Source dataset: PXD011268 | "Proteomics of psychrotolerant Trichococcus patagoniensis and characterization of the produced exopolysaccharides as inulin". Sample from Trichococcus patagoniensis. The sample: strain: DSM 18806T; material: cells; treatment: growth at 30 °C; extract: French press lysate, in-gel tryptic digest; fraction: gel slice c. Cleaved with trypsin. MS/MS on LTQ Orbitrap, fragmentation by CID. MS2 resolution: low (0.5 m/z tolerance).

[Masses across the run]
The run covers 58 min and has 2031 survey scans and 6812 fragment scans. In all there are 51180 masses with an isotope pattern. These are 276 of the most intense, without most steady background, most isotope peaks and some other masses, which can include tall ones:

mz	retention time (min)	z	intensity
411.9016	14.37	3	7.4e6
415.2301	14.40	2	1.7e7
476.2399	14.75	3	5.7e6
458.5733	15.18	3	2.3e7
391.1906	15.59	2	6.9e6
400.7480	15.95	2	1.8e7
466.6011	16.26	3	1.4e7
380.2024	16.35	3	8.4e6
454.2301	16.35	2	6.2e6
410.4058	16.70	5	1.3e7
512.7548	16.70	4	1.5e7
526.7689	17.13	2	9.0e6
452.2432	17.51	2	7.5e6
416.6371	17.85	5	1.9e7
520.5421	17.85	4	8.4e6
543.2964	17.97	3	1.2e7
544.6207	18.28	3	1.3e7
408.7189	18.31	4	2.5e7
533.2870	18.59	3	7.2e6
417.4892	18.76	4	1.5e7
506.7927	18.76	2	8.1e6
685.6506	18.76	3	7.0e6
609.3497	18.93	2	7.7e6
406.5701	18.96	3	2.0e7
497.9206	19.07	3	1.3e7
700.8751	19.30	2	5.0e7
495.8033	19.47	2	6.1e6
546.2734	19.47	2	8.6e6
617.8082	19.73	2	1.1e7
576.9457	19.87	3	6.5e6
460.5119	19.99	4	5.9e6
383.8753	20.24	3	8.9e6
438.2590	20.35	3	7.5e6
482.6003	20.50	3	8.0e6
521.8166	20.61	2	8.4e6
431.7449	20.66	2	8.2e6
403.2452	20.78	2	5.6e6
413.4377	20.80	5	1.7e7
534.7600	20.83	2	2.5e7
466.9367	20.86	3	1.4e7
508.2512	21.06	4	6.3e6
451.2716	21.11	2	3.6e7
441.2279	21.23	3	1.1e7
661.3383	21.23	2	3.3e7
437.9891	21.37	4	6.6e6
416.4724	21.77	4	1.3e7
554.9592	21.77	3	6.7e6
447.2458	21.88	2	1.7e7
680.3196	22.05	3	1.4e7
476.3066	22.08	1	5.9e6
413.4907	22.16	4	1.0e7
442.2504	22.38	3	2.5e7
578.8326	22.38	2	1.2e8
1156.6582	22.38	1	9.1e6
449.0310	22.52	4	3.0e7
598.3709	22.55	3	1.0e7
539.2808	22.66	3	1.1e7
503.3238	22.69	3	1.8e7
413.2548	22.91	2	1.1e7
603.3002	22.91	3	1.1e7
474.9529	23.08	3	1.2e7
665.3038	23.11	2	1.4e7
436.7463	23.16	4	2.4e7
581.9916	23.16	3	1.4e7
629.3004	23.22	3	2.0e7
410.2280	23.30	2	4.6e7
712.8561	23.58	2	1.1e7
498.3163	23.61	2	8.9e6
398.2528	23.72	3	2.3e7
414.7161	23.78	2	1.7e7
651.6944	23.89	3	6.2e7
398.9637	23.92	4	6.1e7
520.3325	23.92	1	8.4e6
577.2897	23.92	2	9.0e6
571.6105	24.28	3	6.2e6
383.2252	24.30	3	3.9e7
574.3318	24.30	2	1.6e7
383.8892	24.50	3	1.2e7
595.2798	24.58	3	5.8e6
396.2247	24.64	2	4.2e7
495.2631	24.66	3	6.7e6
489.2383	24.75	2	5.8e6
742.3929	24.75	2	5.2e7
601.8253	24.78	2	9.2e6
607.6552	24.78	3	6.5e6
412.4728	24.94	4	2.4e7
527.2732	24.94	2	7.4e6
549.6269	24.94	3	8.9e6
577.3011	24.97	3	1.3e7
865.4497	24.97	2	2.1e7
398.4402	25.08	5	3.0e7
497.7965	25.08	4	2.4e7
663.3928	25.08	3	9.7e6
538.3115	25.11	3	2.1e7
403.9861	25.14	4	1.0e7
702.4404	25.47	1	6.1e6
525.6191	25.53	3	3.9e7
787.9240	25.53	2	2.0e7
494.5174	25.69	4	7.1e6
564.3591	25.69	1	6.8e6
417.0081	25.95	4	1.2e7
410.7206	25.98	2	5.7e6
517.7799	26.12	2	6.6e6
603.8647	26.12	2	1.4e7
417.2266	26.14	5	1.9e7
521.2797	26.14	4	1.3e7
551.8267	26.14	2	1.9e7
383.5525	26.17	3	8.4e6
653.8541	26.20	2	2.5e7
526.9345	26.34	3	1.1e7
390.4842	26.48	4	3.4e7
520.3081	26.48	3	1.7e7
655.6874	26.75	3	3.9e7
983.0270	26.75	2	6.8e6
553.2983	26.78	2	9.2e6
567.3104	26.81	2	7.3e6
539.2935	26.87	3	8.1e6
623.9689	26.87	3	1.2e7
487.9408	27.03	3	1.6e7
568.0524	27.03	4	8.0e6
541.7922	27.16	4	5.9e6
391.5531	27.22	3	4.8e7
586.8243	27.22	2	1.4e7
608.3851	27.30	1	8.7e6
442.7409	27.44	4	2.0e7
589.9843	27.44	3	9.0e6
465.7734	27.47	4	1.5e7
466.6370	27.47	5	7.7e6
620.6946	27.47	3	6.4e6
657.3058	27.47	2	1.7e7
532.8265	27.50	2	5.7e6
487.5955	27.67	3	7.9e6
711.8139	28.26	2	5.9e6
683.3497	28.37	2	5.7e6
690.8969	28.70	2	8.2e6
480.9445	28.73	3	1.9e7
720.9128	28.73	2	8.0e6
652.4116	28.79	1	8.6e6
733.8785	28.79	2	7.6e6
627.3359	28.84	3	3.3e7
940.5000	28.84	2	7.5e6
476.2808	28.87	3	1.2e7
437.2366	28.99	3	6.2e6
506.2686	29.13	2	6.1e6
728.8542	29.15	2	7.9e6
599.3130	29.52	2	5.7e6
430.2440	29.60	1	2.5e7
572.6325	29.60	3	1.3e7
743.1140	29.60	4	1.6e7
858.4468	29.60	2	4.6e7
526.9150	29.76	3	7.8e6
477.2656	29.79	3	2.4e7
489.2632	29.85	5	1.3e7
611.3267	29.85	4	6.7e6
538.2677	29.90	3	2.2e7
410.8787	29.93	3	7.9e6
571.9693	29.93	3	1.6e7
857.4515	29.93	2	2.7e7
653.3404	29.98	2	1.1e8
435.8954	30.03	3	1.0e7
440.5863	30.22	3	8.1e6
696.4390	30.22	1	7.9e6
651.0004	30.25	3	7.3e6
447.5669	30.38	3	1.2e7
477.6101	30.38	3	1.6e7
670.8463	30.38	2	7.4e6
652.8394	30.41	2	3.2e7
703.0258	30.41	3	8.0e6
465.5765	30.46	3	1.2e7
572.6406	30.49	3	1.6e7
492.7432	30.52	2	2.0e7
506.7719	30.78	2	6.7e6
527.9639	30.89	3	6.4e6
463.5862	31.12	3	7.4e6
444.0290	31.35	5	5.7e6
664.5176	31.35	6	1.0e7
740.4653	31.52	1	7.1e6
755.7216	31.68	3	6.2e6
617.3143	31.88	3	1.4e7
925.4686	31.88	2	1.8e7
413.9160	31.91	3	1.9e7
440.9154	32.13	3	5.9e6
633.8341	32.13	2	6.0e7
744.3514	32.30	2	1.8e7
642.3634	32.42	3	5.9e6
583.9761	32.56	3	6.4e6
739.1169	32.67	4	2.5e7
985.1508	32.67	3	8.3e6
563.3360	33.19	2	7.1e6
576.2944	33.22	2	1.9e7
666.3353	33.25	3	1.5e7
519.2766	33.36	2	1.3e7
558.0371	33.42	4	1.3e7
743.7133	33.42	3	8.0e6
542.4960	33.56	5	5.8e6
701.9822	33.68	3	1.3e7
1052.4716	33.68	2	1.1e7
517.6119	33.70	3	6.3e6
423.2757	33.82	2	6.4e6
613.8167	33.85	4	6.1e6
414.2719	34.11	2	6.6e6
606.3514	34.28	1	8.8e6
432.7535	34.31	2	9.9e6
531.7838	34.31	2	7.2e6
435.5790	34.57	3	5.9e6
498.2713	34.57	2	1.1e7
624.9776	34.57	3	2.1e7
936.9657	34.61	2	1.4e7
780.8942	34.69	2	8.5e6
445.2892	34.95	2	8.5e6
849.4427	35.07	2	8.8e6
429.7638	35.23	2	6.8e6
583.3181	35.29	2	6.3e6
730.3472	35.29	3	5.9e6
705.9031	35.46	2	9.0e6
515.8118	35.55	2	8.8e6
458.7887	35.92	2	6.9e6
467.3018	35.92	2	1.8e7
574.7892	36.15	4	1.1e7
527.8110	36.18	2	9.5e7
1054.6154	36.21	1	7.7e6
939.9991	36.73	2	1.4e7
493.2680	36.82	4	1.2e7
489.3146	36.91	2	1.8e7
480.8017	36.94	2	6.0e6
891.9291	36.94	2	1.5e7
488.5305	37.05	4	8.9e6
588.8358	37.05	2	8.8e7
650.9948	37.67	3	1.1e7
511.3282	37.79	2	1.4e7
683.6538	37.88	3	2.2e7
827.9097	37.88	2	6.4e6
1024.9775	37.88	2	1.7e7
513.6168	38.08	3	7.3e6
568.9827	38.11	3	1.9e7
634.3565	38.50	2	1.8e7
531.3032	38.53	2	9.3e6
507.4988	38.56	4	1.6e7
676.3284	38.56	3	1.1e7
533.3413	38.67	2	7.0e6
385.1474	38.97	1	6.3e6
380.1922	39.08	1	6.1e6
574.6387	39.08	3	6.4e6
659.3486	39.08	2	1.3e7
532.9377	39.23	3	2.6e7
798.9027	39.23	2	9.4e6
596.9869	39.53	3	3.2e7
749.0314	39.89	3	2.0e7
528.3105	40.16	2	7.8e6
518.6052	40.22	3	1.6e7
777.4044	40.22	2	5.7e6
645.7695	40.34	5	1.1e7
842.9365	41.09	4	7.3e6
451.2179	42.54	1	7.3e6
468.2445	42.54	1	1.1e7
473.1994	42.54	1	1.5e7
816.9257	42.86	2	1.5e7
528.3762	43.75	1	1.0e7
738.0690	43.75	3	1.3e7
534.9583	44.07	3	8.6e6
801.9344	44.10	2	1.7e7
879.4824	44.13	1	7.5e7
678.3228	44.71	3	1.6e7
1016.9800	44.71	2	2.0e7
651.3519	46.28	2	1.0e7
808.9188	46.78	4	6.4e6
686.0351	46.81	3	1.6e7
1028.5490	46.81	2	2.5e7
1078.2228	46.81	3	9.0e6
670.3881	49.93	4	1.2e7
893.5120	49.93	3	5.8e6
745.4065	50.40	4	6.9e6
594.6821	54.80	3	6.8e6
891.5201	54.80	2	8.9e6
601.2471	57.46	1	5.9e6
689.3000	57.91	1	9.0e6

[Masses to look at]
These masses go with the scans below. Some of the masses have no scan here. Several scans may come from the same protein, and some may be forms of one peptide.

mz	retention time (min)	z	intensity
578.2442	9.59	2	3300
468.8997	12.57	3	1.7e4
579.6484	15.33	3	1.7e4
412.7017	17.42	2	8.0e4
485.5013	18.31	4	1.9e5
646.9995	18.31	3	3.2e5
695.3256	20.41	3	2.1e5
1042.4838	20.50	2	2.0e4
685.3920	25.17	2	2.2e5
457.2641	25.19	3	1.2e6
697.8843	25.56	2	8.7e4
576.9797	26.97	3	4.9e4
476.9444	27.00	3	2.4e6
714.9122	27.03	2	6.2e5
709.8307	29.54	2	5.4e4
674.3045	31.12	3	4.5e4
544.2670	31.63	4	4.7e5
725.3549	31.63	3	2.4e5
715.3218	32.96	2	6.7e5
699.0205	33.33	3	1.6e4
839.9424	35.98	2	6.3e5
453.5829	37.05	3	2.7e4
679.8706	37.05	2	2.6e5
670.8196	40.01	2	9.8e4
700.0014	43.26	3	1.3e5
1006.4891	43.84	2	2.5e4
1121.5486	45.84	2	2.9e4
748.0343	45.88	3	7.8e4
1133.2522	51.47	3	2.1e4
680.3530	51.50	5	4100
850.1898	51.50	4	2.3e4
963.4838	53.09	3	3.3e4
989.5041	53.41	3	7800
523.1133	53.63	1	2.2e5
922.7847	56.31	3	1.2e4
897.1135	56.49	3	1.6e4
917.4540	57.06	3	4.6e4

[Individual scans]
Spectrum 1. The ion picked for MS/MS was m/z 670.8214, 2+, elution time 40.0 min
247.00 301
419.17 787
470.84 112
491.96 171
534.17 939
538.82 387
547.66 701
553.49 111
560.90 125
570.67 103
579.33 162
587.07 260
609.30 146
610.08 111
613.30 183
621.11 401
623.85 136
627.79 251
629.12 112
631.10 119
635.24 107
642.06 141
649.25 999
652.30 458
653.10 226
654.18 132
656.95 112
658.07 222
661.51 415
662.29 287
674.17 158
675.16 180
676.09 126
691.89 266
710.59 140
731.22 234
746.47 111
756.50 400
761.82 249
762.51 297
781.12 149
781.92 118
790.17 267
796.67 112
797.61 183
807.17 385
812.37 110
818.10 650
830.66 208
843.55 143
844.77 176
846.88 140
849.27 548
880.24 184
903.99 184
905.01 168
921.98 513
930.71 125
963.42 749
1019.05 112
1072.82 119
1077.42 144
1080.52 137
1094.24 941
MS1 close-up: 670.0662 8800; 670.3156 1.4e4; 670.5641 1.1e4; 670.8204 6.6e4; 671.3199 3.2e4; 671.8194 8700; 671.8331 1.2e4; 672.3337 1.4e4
Suggested sequence: VFMNSLDDPFR (99%)
Protein: Metallophosphoesterase (C8U37_10740, A0A2T5ILI5)
Ion assignments: {"419.17": "y3", "534.17": "y4", "649.25": "y5", "849.27": "y7", "963.42": "y8", "1094.24": "y9", "547.66": "y9^2", "621.11": "y10^2", "247.00": "b2", "491.96": "b4", "807.17": "b7", "674.17": "b6-H2O", "675.16": "b6-NH3", "790.17": "b7-NH3", "661.51": "parent-H2O^2"}

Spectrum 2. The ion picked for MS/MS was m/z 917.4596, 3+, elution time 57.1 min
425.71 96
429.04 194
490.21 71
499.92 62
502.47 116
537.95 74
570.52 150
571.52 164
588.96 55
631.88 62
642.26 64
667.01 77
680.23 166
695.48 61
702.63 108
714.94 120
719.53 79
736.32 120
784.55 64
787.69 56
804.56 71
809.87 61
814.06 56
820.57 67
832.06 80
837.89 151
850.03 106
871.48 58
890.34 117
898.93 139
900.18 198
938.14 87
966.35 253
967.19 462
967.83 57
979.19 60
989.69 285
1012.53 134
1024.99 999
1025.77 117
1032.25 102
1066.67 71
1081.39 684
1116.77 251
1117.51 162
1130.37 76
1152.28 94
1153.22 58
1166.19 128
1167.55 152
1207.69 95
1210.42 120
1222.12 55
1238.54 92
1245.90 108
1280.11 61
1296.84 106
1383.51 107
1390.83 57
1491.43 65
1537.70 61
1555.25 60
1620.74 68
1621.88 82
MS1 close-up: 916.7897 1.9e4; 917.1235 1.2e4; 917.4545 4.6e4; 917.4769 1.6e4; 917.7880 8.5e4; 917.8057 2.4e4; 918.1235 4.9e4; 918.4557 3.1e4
Suggested sequence: EMADAALDALEEAGLTITDFNKGNIK (90%)
Protein: NH(3)-dependent NAD(+) synthetase (nadE, A0A2T5IMI2)
Ion assignments: {"820.57": "y7", "1620.74": "y15", "967.19": "y18^2", "1024.99": "y19^2", "1081.39": "y20^2", "1117.51": "y21^2", "1210.42": "y23^2", "1130.37": "b11", "966.35": "b19^2", "429.04": "b4-H2O", "490.21": "a5", "1245.90": "y24^2 or b24^2", "1621.88": "y15 13C"}

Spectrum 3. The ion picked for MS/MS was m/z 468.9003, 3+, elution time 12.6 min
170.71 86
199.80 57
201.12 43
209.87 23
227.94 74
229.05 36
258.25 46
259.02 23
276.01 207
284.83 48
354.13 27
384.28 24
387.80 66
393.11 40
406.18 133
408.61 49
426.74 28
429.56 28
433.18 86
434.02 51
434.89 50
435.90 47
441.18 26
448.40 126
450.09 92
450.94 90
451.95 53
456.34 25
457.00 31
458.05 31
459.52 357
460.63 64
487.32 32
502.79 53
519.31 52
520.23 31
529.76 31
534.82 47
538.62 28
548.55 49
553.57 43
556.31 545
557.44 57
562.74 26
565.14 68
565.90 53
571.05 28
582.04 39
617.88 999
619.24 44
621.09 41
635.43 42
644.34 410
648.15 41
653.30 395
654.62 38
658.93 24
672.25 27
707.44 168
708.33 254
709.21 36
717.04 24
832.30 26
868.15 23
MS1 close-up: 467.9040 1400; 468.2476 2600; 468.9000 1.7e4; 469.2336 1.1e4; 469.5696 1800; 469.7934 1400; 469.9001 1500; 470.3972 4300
Suggested sequence: VATEKDLEQDEK (99%)
Protein: Cell fate regulator YaaT (PSP1 superfamily) (C8U37_11617, A0A2T5IFQ9)
Ion assignments: {"276.01": "y2", "519.31": "y4", "648.15": "y5", "502.79": "y8^2", "617.88": "y10^2", "653.30": "y11^2", "644.34": "b6", "556.31": "b10-H2O^2"}

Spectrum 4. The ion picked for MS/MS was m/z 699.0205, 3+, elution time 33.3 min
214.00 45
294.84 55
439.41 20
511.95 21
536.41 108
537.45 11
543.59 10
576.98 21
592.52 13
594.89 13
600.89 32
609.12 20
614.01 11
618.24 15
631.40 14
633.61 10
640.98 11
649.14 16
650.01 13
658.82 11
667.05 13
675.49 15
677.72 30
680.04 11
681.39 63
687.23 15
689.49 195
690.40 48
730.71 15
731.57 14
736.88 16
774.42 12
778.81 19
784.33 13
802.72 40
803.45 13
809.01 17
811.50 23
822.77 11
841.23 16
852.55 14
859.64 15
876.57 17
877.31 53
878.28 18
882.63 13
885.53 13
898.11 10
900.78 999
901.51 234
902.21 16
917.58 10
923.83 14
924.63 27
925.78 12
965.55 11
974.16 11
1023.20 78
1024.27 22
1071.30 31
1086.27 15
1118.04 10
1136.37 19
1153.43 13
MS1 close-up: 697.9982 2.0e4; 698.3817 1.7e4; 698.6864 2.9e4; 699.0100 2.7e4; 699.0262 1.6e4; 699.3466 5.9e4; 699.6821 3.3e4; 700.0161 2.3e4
Suggested sequence: FM[Oxidation]PVGPISYYEAGQTKYK (90%)
Protein: Cell fate regulator YaaT (PSP1 superfamily) (C8U37_11617, A0A2T5IFQ9)
Ion assignments: {"924.63": "y8", "802.72": "y14^2", "900.78": "y16^2", "925.78": "y8 13C"}

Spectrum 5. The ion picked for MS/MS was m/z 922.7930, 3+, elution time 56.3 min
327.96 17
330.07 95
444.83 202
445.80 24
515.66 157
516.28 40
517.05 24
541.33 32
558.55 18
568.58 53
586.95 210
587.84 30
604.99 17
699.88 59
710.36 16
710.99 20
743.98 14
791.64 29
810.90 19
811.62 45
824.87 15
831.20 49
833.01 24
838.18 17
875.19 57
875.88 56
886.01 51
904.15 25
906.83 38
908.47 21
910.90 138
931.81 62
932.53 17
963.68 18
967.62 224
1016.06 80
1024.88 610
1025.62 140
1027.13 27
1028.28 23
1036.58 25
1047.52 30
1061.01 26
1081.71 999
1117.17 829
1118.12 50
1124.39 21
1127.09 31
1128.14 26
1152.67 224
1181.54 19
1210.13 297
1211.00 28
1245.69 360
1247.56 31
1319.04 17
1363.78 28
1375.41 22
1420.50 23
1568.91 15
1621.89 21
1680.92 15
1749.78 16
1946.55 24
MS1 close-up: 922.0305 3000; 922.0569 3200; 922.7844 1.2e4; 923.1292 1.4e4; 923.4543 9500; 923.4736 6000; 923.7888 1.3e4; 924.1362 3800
Against scan 2, the neutral mass is about 16.00 Da heavier. The peaks in common include scan 2's y18^2, y19^2, y20^2, y21^2 and y23^2.
Suggested sequence: EM[Oxidation]ADAALDALEEAGLTITDFNKGNIK (99%)
Protein: NH(3)-dependent NAD(+) synthetase (nadE, A0A2T5IMI2)
Ion assignments: {"1036.58": "y9", "1363.78": "y12", "710.99": "y13^2", "967.62": "y18^2", "1024.88": "y19^2", "1081.71": "y20^2", "1117.17": "y21^2", "1152.67": "y22^2", "1210.13": "y23^2", "1245.69": "y24^2", "1047.52": "b20^2", "1016.06": "y19-H2O^2", "330.07": "b3-H2O", "516.28": "b5-H2O", "1247.56": "a12"}

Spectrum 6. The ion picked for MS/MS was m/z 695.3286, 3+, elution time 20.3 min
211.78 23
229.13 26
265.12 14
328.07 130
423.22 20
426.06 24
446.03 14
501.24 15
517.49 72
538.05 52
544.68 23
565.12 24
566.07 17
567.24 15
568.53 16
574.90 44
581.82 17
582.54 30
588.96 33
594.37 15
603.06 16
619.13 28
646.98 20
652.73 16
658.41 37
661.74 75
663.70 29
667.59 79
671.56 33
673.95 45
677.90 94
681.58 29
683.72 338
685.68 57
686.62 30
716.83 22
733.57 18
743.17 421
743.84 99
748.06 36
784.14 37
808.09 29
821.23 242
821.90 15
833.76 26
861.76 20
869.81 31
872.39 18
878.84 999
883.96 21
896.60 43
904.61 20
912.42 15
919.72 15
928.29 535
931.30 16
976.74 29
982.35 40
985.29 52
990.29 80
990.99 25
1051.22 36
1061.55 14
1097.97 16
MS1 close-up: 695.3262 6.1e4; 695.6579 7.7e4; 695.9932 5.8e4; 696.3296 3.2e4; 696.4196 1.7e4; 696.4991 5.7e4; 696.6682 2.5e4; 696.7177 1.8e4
Suggested sequence: NNVDGVYSSDPM[Oxidation]KDLNATK (90%)
Protein: Uridylate kinase (pyrH, A0A2T5IKA7)
Ion assignments: {"661.74": "y12^2", "743.17": "y13^2", "878.84": "y16^2", "928.29": "y17^2", "229.13": "b2", "328.07": "b3", "1051.22": "b10", "426.06": "b4-NH3", "821.23": "y15^2 or a8"}

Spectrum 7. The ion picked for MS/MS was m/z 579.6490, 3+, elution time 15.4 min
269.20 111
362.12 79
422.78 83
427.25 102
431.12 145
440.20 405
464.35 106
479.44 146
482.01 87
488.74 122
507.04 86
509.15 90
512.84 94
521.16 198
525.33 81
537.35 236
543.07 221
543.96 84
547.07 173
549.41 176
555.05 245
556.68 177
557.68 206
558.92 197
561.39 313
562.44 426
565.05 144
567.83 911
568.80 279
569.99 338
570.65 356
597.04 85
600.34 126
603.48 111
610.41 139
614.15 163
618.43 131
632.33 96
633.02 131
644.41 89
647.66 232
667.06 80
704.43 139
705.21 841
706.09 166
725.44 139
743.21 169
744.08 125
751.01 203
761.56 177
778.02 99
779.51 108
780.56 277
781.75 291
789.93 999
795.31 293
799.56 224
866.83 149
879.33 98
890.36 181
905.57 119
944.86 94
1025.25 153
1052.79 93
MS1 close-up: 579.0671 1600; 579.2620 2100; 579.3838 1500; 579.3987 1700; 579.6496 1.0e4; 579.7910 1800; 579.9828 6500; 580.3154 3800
Suggested sequence: GTGNGDQHVKVTVVTPK (99%)
Protein: Chaperone protein DnaJ (dnaJ, A0A2T5ILN7)
Ion assignments: {"644.41": "y6", "618.43": "y11^2", "704.43": "y13^2", "761.56": "y14^2", "789.93": "y15^2", "647.66": "b13^2", "725.44": "y7-H2O", "427.25": "y4-NH3 or y8-H2O^2"}

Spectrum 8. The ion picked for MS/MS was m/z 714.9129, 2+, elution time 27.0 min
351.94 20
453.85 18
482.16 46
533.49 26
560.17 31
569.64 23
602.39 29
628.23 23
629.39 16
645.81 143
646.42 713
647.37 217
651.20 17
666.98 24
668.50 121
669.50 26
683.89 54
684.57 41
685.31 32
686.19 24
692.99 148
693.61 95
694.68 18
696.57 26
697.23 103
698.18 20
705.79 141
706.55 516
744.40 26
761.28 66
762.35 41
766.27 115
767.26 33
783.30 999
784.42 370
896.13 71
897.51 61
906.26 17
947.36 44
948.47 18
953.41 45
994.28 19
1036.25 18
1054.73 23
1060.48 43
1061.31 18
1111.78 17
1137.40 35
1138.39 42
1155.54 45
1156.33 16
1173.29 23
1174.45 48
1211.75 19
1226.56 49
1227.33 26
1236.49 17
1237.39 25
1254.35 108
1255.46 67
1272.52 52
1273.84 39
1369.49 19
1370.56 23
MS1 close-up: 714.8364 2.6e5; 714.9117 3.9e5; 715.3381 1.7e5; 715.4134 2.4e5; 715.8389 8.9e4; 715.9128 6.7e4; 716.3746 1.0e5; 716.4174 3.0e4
Suggested sequence: RVILGEDIGTTVR (99%)
Protein: Uridylate kinase (pyrH, A0A2T5IKA7)
Ion assignments: {"646.42": "y6", "761.28": "y7", "947.36": "y9", "1060.48": "y10", "1272.52": "y12", "482.16": "b4", "668.50": "b6", "783.30": "b7", "953.41": "b9", "1254.35": "b12", "744.40": "y7-NH3", "766.27": "b7-NH3", "1137.40": "b11-H2O", "1138.39": "b11-NH3", "1226.56": "a12", "705.79": "parent-H2O^2", "647.37": "y6 13C", "669.50": "b6 13C", "762.35": "y7 13C", "767.26": "b7-NH3 13C", "784.42": "b7 13C", "948.47": "y9 13C", "1061.31": "y10 13C", "1255.46": "b12 13C"}

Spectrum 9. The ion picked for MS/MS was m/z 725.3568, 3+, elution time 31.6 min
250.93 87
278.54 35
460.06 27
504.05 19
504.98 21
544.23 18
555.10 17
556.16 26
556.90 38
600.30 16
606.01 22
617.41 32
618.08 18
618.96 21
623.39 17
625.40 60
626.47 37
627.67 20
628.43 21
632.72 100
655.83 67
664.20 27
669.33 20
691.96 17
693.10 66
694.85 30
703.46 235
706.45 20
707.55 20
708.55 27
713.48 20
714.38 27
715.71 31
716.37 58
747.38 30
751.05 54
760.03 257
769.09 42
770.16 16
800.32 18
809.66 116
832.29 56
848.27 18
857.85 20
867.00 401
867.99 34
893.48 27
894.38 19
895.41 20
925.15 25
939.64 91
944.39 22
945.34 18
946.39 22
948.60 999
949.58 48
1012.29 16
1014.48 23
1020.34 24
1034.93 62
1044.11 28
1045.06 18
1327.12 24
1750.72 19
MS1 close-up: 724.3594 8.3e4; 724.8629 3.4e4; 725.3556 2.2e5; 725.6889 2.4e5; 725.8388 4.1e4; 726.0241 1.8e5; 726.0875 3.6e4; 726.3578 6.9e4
Suggested sequence: DYYDVLGVSKDATDDEIKK (99%)
Protein: Chaperone protein DnaJ (dnaJ, A0A2T5ILN7)
Ion assignments: {"747.38": "y6", "460.06": "y8^2", "625.40": "y11^2", "703.46": "y13^2", "760.03": "y14^2", "809.66": "y15^2", "867.00": "y16^2", "948.60": "y17^2", "632.72": "y17^3", "556.90": "b4", "769.09": "b6", "925.15": "b8", "1012.29": "b9", "628.43": "b11^2", "714.38": "b13^2", "1014.48": "b18^2", "939.64": "y17-H2O^2", "250.93": "a2", "770.16": "b6 13C"}

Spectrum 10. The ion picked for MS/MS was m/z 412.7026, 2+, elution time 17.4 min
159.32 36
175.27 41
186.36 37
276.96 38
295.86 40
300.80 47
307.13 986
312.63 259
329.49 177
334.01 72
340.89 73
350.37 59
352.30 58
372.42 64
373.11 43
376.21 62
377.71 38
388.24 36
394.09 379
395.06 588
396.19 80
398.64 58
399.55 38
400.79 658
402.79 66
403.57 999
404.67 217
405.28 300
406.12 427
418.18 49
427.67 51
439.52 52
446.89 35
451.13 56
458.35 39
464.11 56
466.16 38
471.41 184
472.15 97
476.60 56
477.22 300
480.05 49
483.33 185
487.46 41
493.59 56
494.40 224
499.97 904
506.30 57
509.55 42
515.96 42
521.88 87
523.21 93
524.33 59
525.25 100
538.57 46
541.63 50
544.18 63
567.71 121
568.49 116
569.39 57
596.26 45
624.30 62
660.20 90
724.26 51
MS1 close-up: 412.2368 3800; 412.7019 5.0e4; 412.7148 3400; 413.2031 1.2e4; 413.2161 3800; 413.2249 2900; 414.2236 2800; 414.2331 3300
Suggested sequence: EAFAVC[Carbamidomethyl]K (60%); something else (40%)
Protein: Cell fate regulator YaaT (PSP1 superfamily) (C8U37_11617, A0A2T5IFQ9), if the peptide is right
Ion assignments: {"307.13": "y2", "406.12": "y3", "477.22": "y4", "624.30": "y5", "312.63": "y5^2", "660.20": "b6-H2O", "403.57": "parent-H2O^2"}

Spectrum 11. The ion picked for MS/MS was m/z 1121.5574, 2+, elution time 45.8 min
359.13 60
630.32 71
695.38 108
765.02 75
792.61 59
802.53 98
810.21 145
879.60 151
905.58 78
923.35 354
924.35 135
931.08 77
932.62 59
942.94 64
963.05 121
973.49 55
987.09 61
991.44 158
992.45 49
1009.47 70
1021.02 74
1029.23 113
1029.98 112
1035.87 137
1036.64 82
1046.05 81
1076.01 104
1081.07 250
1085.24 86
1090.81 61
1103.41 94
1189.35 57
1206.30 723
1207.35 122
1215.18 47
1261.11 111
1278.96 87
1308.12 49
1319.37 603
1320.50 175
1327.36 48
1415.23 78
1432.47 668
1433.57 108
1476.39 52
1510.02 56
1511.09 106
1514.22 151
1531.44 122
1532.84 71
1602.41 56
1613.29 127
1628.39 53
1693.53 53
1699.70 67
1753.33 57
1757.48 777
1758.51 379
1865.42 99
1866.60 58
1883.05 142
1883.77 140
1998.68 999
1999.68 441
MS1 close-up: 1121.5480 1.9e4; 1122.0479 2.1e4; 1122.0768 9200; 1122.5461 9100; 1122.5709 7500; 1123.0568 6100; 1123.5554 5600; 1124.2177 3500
Suggested sequence: ALANDPEVLLC[Carbamidomethyl]DEATSALDPK (99%)
Protein: D-methionine transport system ATP-binding protein (C8U37_11721, A0A2T5IF30)
Ion assignments: {"359.13": "y3", "630.32": "y6", "1206.30": "y11", "1319.37": "y12", "1432.47": "y13", "1531.44": "y14", "1757.48": "y16", "879.60": "y16^2", "810.21": "b8", "923.35": "b9", "1699.70": "b16", "1883.77": "b18", "1998.68": "b19", "1189.35": "y11-NH3", "1029.23": "y10-NH3 or y19^2", "924.35": "b9 13C", "1207.35": "y11 13C", "1320.50": "y12 13C", "1433.57": "y13 13C", "1758.51": "y16 13C", "1999.68": "b19 13C"}

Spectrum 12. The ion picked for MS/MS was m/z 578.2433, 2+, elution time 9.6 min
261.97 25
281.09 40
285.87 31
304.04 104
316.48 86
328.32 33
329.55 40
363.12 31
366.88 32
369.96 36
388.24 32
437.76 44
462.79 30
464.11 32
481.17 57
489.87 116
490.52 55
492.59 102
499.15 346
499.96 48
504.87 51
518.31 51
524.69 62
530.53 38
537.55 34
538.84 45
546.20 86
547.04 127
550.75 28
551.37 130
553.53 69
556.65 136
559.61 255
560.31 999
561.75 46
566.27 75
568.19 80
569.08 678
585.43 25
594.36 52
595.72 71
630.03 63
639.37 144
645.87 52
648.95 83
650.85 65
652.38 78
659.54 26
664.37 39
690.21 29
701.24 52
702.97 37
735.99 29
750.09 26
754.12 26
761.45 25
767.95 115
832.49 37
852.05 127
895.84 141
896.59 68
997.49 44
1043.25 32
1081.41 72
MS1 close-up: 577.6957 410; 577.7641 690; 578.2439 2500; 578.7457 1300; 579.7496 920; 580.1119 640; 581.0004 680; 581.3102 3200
Suggested sequence: GTTGAEM[Oxidation]GMER (95%)
Protein: Uridylate kinase (pyrH, A0A2T5IKA7)
Ion assignments: {"304.04": "y2", "639.37": "y5", "997.49": "y9", "388.24": "b5", "664.37": "b7", "1081.41": "y10-NH3", "499.15": "y9^2 or b6-H2O", "569.08": "parent-H2O^2"}

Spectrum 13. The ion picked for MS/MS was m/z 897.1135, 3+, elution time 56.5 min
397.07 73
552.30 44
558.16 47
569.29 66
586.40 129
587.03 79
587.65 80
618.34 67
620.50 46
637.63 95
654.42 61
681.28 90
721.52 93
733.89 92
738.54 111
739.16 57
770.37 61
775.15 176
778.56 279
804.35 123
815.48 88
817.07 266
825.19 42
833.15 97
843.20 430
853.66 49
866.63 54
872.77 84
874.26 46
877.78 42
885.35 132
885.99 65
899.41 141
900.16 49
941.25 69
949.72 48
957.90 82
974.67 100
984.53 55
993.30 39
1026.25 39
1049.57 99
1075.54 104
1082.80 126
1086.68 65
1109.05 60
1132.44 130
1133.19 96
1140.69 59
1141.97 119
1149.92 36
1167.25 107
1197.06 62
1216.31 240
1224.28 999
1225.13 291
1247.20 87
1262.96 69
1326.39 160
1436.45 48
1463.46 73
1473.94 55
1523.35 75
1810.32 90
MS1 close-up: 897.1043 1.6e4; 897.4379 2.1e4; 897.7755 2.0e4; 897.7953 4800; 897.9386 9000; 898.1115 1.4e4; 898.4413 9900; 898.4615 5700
Suggested sequence: QLPALDDEFAKDVDEEVASLDELK (90%)
Protein: Trigger factor (tig, A0A2T5ILQ5)
Ion assignments: {"775.15": "y7", "1132.44": "y10", "1140.69": "y20^2", "1224.28": "y22^2", "817.07": "y22^3", "957.90": "b17^2", "1167.25": "y21-H2O^2", "770.37": "b14-H2O^2", "899.41": "b16-H2O^2", "984.53": "b18-H2O^2", "1141.97": "b21-H2O^2"}

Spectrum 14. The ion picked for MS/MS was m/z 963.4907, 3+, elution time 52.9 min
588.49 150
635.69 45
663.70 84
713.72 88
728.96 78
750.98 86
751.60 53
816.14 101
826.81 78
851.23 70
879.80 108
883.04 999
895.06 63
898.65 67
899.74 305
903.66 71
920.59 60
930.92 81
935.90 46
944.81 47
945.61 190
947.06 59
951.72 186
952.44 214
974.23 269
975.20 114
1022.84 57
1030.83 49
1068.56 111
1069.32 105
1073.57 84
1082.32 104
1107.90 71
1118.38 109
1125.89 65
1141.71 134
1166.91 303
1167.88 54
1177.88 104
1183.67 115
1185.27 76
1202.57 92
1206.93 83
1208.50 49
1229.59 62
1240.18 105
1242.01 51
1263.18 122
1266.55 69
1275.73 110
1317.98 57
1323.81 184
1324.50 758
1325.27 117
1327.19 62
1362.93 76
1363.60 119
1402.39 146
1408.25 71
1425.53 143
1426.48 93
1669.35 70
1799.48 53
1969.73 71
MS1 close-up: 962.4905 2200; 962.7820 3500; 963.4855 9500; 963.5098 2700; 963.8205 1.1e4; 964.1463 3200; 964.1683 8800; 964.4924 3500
Suggested sequence: QLPALDDEFAKDVDEEVASLDELKAK (99%)
Protein: Trigger factor (tig, A0A2T5ILQ5)
Ion assignments: {"588.49": "y5", "903.66": "y8", "1073.57": "y10", "1202.57": "y11", "895.06": "y16^2", "930.92": "y17^2", "1068.56": "y19^2", "1183.67": "y21^2", "1240.18": "y22^2", "1275.73": "y23^2", "1324.50": "y24^2", "883.04": "y24^3", "1266.55": "y23-H2O^2", "899.74": "b16-H2O^2", "1263.18": "b23-H2O^2", "1327.19": "b24-H2O^2", "1206.93": "b22-H2O^2 or b22-NH3^2"}

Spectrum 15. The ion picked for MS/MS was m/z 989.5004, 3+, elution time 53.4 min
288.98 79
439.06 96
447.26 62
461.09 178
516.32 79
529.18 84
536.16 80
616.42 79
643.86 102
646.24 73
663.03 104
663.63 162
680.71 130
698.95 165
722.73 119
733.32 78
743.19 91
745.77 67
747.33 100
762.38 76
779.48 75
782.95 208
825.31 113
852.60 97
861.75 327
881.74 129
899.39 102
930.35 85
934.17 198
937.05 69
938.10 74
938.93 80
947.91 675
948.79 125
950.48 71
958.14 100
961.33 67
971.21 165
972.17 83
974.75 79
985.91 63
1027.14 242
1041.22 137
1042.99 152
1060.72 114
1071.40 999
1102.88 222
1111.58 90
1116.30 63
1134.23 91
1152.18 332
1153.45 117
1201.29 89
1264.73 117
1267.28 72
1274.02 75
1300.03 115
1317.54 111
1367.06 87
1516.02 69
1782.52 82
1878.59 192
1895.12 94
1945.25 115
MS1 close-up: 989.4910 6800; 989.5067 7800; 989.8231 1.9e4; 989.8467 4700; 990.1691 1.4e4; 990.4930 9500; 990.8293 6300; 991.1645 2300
Suggested sequence: GLQVMDTTASSLSM[Oxidation]DNDIPLVVFNLNR (98%)
Protein: Uridylate kinase (pyrH, A0A2T5IKA7)
Ion assignments: {"516.32": "y4", "663.63": "y5", "861.75": "y7", "974.75": "y8", "1071.40": "y9", "1300.03": "y11", "938.93": "y16^2", "1111.58": "y20^2", "1152.18": "b22^2", "616.42": "a6"}

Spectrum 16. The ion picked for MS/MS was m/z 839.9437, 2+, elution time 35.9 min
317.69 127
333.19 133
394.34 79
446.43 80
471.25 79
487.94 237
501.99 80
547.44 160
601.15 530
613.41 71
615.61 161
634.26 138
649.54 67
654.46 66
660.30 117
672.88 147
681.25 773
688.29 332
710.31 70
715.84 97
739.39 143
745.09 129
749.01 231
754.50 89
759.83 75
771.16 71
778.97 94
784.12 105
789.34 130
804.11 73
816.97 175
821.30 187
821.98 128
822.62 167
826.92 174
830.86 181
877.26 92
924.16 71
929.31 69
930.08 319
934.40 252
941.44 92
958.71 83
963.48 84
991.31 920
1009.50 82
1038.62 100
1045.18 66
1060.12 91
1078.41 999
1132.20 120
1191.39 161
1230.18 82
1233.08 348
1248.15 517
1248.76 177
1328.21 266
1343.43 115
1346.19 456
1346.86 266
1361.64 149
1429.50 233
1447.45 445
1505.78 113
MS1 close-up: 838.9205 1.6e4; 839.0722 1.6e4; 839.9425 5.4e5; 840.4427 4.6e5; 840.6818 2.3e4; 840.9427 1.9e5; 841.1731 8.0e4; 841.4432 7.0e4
Suggested sequence: AFVLGISGGQDSTLTGR (99%)
Protein: NH(3)-dependent NAD(+) synthetase (nadE, A0A2T5IMI2)
Ion assignments: {"333.19": "y3", "634.26": "y6", "749.01": "y7", "877.26": "y8", "934.40": "y9", "991.31": "y10", "1078.41": "y11", "1191.39": "y12", "1248.15": "y13", "1361.64": "y14", "681.25": "y14^2", "804.11": "y16^2", "487.94": "b5", "601.15": "b6", "688.29": "b7", "745.09": "b8", "930.08": "b10", "1045.18": "b11", "1132.20": "b12", "1447.45": "b15", "1343.43": "y14-H2O", "784.12": "b9-H2O", "1429.50": "b15-H2O", "660.30": "a7", "830.86": "parent-H2O^2"}

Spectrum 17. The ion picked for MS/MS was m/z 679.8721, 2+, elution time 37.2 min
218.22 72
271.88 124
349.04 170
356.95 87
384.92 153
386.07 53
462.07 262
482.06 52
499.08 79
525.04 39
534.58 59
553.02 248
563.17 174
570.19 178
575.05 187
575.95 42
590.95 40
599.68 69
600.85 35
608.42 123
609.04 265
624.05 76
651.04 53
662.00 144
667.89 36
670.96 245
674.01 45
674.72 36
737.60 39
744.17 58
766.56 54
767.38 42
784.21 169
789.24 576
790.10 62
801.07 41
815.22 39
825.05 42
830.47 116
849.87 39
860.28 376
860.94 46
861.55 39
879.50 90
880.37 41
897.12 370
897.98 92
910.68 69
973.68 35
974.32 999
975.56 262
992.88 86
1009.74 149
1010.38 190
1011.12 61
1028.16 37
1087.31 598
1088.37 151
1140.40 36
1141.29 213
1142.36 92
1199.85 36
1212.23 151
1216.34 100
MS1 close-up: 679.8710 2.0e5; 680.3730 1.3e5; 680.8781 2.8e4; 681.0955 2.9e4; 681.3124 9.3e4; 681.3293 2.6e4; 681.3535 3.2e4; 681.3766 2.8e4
Suggested sequence: AAEINADVILMAK (99%)
Protein: Uridylate kinase (pyrH, A0A2T5IKA7)
Ion assignments: {"349.04": "y3", "462.07": "y4", "575.05": "y5", "789.24": "y7", "860.28": "y8", "974.32": "y9", "1087.31": "y10", "1216.34": "y11", "271.88": "b3", "384.92": "b4", "499.08": "b5", "570.19": "b6", "784.21": "b8", "897.12": "b9", "1010.38": "b10", "1141.29": "b11", "482.06": "b5-NH3", "553.02": "b6-NH3", "356.95": "a4", "670.96": "parent-H2O^2", "386.07": "b4 13C", "575.95": "y5 13C", "790.10": "y7 13C", "897.98": "b9 13C", "1088.37": "y10 13C", "1142.36": "b11 13C"}

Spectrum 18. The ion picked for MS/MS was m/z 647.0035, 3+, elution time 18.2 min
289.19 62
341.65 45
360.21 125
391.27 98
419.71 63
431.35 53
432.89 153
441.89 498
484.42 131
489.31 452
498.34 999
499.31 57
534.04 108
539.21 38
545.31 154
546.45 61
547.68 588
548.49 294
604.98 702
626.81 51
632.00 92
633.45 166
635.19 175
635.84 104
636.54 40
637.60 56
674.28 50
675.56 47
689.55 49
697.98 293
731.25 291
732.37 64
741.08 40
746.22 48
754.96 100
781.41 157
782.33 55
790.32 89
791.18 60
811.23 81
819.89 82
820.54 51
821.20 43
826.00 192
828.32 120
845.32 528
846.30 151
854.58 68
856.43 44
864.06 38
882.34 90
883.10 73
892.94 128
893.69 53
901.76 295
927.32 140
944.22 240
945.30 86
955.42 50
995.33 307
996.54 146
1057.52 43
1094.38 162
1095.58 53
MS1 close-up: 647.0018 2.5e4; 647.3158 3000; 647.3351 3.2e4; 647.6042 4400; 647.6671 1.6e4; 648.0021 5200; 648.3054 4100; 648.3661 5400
Suggested sequence: HYRPQVTIVNGENAAGGR (99%)
Protein: Metallophosphoesterase (C8U37_10740, A0A2T5ILI5)
Ion assignments: {"289.19": "y3", "360.21": "y4", "431.35": "y5", "545.31": "y6", "674.28": "y7", "731.25": "y8", "845.32": "y9", "944.22": "y10", "1057.52": "y11", "819.89": "y16^2", "901.76": "y17^2", "341.65": "b5^2", "781.41": "b6", "391.27": "b6^2", "882.34": "b7", "441.89": "b7^2", "995.33": "b8", "498.34": "b8^2", "1094.38": "b9", "547.68": "b9^2", "604.98": "b10^2", "633.45": "b11^2", "697.98": "b12^2", "754.96": "b13^2", "790.32": "b14^2", "826.00": "b15^2", "828.32": "y9-NH3", "927.32": "y10-NH3", "546.45": "y6 13C", "732.37": "y8 13C", "782.33": "b6 13C", "846.30": "y9 13C", "945.30": "y10 13C"}

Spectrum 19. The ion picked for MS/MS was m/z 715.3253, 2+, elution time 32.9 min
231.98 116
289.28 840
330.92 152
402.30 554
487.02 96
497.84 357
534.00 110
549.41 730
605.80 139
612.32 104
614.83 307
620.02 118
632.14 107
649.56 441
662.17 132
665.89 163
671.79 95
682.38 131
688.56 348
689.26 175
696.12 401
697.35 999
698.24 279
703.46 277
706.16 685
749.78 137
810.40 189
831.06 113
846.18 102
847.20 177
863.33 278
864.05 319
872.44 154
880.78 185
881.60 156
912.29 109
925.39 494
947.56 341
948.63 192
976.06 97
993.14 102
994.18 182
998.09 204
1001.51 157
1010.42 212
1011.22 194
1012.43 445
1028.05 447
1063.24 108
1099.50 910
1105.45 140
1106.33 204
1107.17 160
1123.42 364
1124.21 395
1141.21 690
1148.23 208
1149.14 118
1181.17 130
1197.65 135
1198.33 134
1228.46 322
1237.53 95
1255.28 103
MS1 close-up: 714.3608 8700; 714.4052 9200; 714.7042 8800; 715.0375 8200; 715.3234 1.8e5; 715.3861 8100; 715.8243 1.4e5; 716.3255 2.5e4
Suggested sequence: SNESSDNFFLGGR (99%)
Protein: Sodium/proline symporter (C8U37_10536, A0A2T5IMU8)
Ion assignments: {"231.98": "y2", "289.28": "y3", "402.30": "y4", "549.41": "y5", "696.12": "y6", "810.40": "y7", "925.39": "y8", "1012.43": "y9", "1099.50": "y10", "1228.46": "y11", "614.83": "y11^2", "671.79": "y12^2", "330.92": "b3", "620.02": "b6", "1141.21": "b10", "1198.33": "b11", "1255.28": "b12", "487.02": "b5-H2O", "863.33": "b8-H2O", "1010.42": "b9-H2O", "1123.42": "b10-H2O", "1237.53": "b12-H2O", "706.16": "parent-H2O^2"}

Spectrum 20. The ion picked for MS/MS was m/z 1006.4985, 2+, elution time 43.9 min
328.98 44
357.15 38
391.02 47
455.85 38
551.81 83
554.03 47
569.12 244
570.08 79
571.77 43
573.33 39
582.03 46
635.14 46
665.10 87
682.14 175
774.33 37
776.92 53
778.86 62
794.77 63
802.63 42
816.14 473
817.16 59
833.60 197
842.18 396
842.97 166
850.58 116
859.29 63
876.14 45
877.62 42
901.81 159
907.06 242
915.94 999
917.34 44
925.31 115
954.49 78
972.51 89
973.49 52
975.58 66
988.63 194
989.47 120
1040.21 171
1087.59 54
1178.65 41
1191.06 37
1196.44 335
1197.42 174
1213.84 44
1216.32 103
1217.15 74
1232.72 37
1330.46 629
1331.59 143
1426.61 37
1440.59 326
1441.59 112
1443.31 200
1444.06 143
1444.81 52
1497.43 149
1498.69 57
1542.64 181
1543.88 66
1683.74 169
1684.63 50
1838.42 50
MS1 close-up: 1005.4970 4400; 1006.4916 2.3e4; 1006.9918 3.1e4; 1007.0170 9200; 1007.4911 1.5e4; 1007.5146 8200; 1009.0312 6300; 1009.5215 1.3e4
Suggested sequence: IENIVINEDRPFGGEFY (99%)
Protein: Metallophosphoesterase (C8U37_10740, A0A2T5ILI5)
Ion assignments: {"816.14": "y7", "972.51": "y8", "1216.32": "y10", "1330.46": "y11", "1443.31": "y12", "1542.64": "y13", "357.15": "b3", "569.12": "b5", "682.14": "b6", "925.31": "b8", "1040.21": "b9", "1196.44": "b10", "1440.59": "b12", "1497.43": "b13", "1683.74": "b15", "842.18": "b15^2", "915.94": "b16^2", "554.03": "y5-H2O", "665.10": "b6-NH3", "570.08": "b5 13C", "817.16": "y7 13C", "973.49": "y8 13C", "1197.42": "b10 13C", "1217.15": "y10 13C", "1331.59": "y11 13C", "1441.59": "b12 13C", "1684.63": "b15 13C"}

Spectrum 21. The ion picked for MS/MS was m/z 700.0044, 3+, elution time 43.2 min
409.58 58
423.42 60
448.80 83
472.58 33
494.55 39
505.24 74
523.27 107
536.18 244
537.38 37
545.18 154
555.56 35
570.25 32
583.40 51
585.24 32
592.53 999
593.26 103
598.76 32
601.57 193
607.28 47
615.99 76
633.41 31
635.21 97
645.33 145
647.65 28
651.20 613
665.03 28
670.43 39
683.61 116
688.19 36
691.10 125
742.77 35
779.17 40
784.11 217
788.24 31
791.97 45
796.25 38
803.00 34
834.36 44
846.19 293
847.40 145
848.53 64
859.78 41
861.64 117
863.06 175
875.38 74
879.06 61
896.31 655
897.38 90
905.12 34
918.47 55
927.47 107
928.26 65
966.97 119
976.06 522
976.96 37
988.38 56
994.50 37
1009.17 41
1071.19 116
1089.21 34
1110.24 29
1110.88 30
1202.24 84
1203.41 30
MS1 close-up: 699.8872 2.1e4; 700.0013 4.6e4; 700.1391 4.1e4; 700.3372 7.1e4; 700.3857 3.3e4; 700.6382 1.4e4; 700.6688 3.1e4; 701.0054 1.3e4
Suggested sequence: HYSESAEAITLPEFFSNR (99%)
Protein: Sodium/proline symporter (C8U37_10536, A0A2T5IMU8)
Ion assignments: {"523.27": "y4", "670.43": "y5", "896.31": "y7", "448.80": "y7^2", "875.38": "b8", "988.38": "b9", "545.18": "b10^2", "1202.24": "b11", "601.57": "b11^2", "788.24": "b14^2", "861.64": "b15^2", "536.18": "b10-H2O^2", "592.53": "b11-H2O^2", "897.38": "y7 13C", "1203.41": "b11 13C"}

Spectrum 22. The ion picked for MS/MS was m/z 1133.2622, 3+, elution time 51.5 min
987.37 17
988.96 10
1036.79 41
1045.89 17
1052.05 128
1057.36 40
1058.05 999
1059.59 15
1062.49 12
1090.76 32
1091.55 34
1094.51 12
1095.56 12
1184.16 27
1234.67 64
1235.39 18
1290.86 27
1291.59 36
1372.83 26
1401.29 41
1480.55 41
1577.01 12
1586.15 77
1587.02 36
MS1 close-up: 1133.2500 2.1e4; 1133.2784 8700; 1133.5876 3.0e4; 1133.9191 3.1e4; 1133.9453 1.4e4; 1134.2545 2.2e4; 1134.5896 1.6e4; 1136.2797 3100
Suggested sequence: ILPDGTGYLTDAGM[Oxidation]TGAYDSILGVEKEIIIQK (90%)
Protein: Metallophosphoesterase (C8U37_10740, A0A2T5ILI5)
Ion assignments: {"1091.55": "y20^2", "1184.16": "y22^2", "1234.67": "y23^2", "1372.83": "y25^2", "1401.29": "y26^2", "1480.55": "y28^2", "1586.15": "y30^2", "1058.05": "y30^3", "1052.05": "y30-H2O^3"}

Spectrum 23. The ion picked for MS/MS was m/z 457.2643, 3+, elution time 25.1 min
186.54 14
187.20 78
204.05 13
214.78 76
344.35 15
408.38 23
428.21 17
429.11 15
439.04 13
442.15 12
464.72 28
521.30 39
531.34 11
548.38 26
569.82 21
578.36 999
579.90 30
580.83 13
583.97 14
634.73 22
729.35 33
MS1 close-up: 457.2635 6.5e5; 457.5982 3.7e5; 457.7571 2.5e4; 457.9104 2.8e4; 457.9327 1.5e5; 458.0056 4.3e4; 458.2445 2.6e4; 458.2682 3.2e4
Suggested sequence: TINLLQRPTEGK (99%)
Protein: D-methionine transport system ATP-binding protein (C8U37_11721, A0A2T5IF30)
Ion assignments: {"408.38": "y7^2", "464.72": "y8^2", "521.30": "y9^2", "578.36": "y10^2", "634.73": "y11^2"}

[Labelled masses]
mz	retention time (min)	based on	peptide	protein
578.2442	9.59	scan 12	GTTGAEM[Oxidation]GMER	pyrH
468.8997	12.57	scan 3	VATEKDLEQDEK	Cell fate regulator YaaT (PSP1 superfamily) (A0A2T5IFQ9)
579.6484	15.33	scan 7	GTGNGDQHVKVTVVTPK	dnaJ
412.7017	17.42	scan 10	EAFAVC[Carbamidomethyl]K (uncertain)	Cell fate regulator YaaT (PSP1 superfamily) (A0A2T5IFQ9), if the peptide is right
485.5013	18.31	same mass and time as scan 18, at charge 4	HYRPQVTIVNGENAAGGR	Metallophosphoesterase (A0A2T5ILI5)
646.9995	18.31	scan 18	HYRPQVTIVNGENAAGGR	Metallophosphoesterase (A0A2T5ILI5)
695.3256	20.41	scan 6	NNVDGVYSSDPM[Oxidation]KDLNATK	pyrH
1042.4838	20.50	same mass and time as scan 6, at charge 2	NNVDGVYSSDPM[Oxidation]KDLNATK	pyrH
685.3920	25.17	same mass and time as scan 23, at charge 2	TINLLQRPTEGK	D-methionine transport system ATP-binding protein (A0A2T5IF30)
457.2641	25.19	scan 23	TINLLQRPTEGK	D-methionine transport system ATP-binding protein (A0A2T5IF30)
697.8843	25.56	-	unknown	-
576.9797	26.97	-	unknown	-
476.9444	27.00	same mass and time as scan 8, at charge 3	RVILGEDIGTTVR	pyrH
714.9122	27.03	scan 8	RVILGEDIGTTVR	pyrH
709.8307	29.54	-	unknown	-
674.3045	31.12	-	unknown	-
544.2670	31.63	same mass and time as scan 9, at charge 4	DYYDVLGVSKDATDDEIKK	dnaJ
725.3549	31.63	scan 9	DYYDVLGVSKDATDDEIKK	dnaJ
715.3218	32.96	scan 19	SNESSDNFFLGGR	Sodium/proline symporter (A0A2T5IMU8)
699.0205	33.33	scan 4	FM[Oxidation]PVGPISYYEAGQTKYK	Cell fate regulator YaaT (PSP1 superfamily) (A0A2T5IFQ9)
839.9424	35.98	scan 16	AFVLGISGGQDSTLTGR	nadE
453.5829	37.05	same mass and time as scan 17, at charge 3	AAEINADVILMAK	pyrH
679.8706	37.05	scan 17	AAEINADVILMAK	pyrH
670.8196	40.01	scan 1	VFMNSLDDPFR	Metallophosphoesterase (A0A2T5ILI5)
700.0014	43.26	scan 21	HYSESAEAITLPEFFSNR	Sodium/proline symporter (A0A2T5IMU8)
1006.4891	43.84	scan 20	IENIVINEDRPFGGEFY	Metallophosphoesterase (A0A2T5ILI5)
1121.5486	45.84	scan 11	ALANDPEVLLC[Carbamidomethyl]DEATSALDPK	D-methionine transport system ATP-binding protein (A0A2T5IF30)
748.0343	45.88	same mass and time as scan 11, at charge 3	ALANDPEVLLC[Carbamidomethyl]DEATSALDPK	D-methionine transport system ATP-binding protein (A0A2T5IF30)
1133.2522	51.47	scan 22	ILPDGTGYLTDAGM[Oxidation]TGAYDSILGVEKEIIIQK	Metallophosphoesterase (A0A2T5ILI5)
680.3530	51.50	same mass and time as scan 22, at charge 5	ILPDGTGYLTDAGM[Oxidation]TGAYDSILGVEKEIIIQK	Metallophosphoesterase (A0A2T5ILI5)
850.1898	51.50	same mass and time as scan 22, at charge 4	ILPDGTGYLTDAGM[Oxidation]TGAYDSILGVEKEIIIQK	Metallophosphoesterase (A0A2T5ILI5)
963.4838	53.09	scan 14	QLPALDDEFAKDVDEEVASLDELKAK	tig
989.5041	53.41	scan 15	GLQVMDTTASSLSM[Oxidation]DNDIPLVVFNLNR	pyrH
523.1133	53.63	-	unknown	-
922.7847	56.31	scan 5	EM[Oxidation]ADAALDALEEAGLTITDFNKGNIK	nadE
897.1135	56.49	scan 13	QLPALDDEFAKDVDEEVASLDELK	tig
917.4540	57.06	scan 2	EMADAALDALEEAGLTITDFNKGNIK	nadE

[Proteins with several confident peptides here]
- Scans 1, 18, 20 and 22: 4 peptides of Metallophosphoesterase (C8U37_10740, A0A2T5ILI5). These scans cover residues 28-45, 119-129, 185-216 and 252-268 of its 268 residues.
- Scans 2, 5 and 16: 2 peptides of NH(3)-dependent NAD(+) synthetase (nadE, A0A2T5IMI2). These scans cover residues 43-59 and 114-139 of its 277 residues.
- Scans 3 and 4: 2 peptides of Cell fate regulator YaaT (PSP1 superfamily) (C8U37_11617, A0A2T5IFQ9). These scans cover residues 9-26 and 66-77 of its 263 residues. Scan 10 may belong here too.
- Scans 6, 8, 12, 15 and 17: 5 peptides of Uridylate kinase (pyrH, A0A2T5IKA7). These scans cover residues 60-70, 150-181, 194-220 and 226-238 of its 240 residues.
- Scans 7 and 9: 2 peptides of Chaperone protein DnaJ (dnaJ, A0A2T5ILN7). These scans cover residues 5-23 and 324-340 of its 380 residues.
- Scans 11 and 23: 2 peptides of D-methionine transport system ATP-binding protein (C8U37_11721, A0A2T5IF30). These scans cover residues 51-62 and 155-175 of its 358 residues.
- Scans 13 and 14: 2 peptides of Trigger factor (tig, A0A2T5ILQ5). These scans cover residues 245-270 of its 426 residues.
- Scans 19 and 21: 2 peptides of Sodium/proline symporter (C8U37_10536, A0A2T5IMU8). These scans cover residues 28-40 and 100-117 of its 517 residues.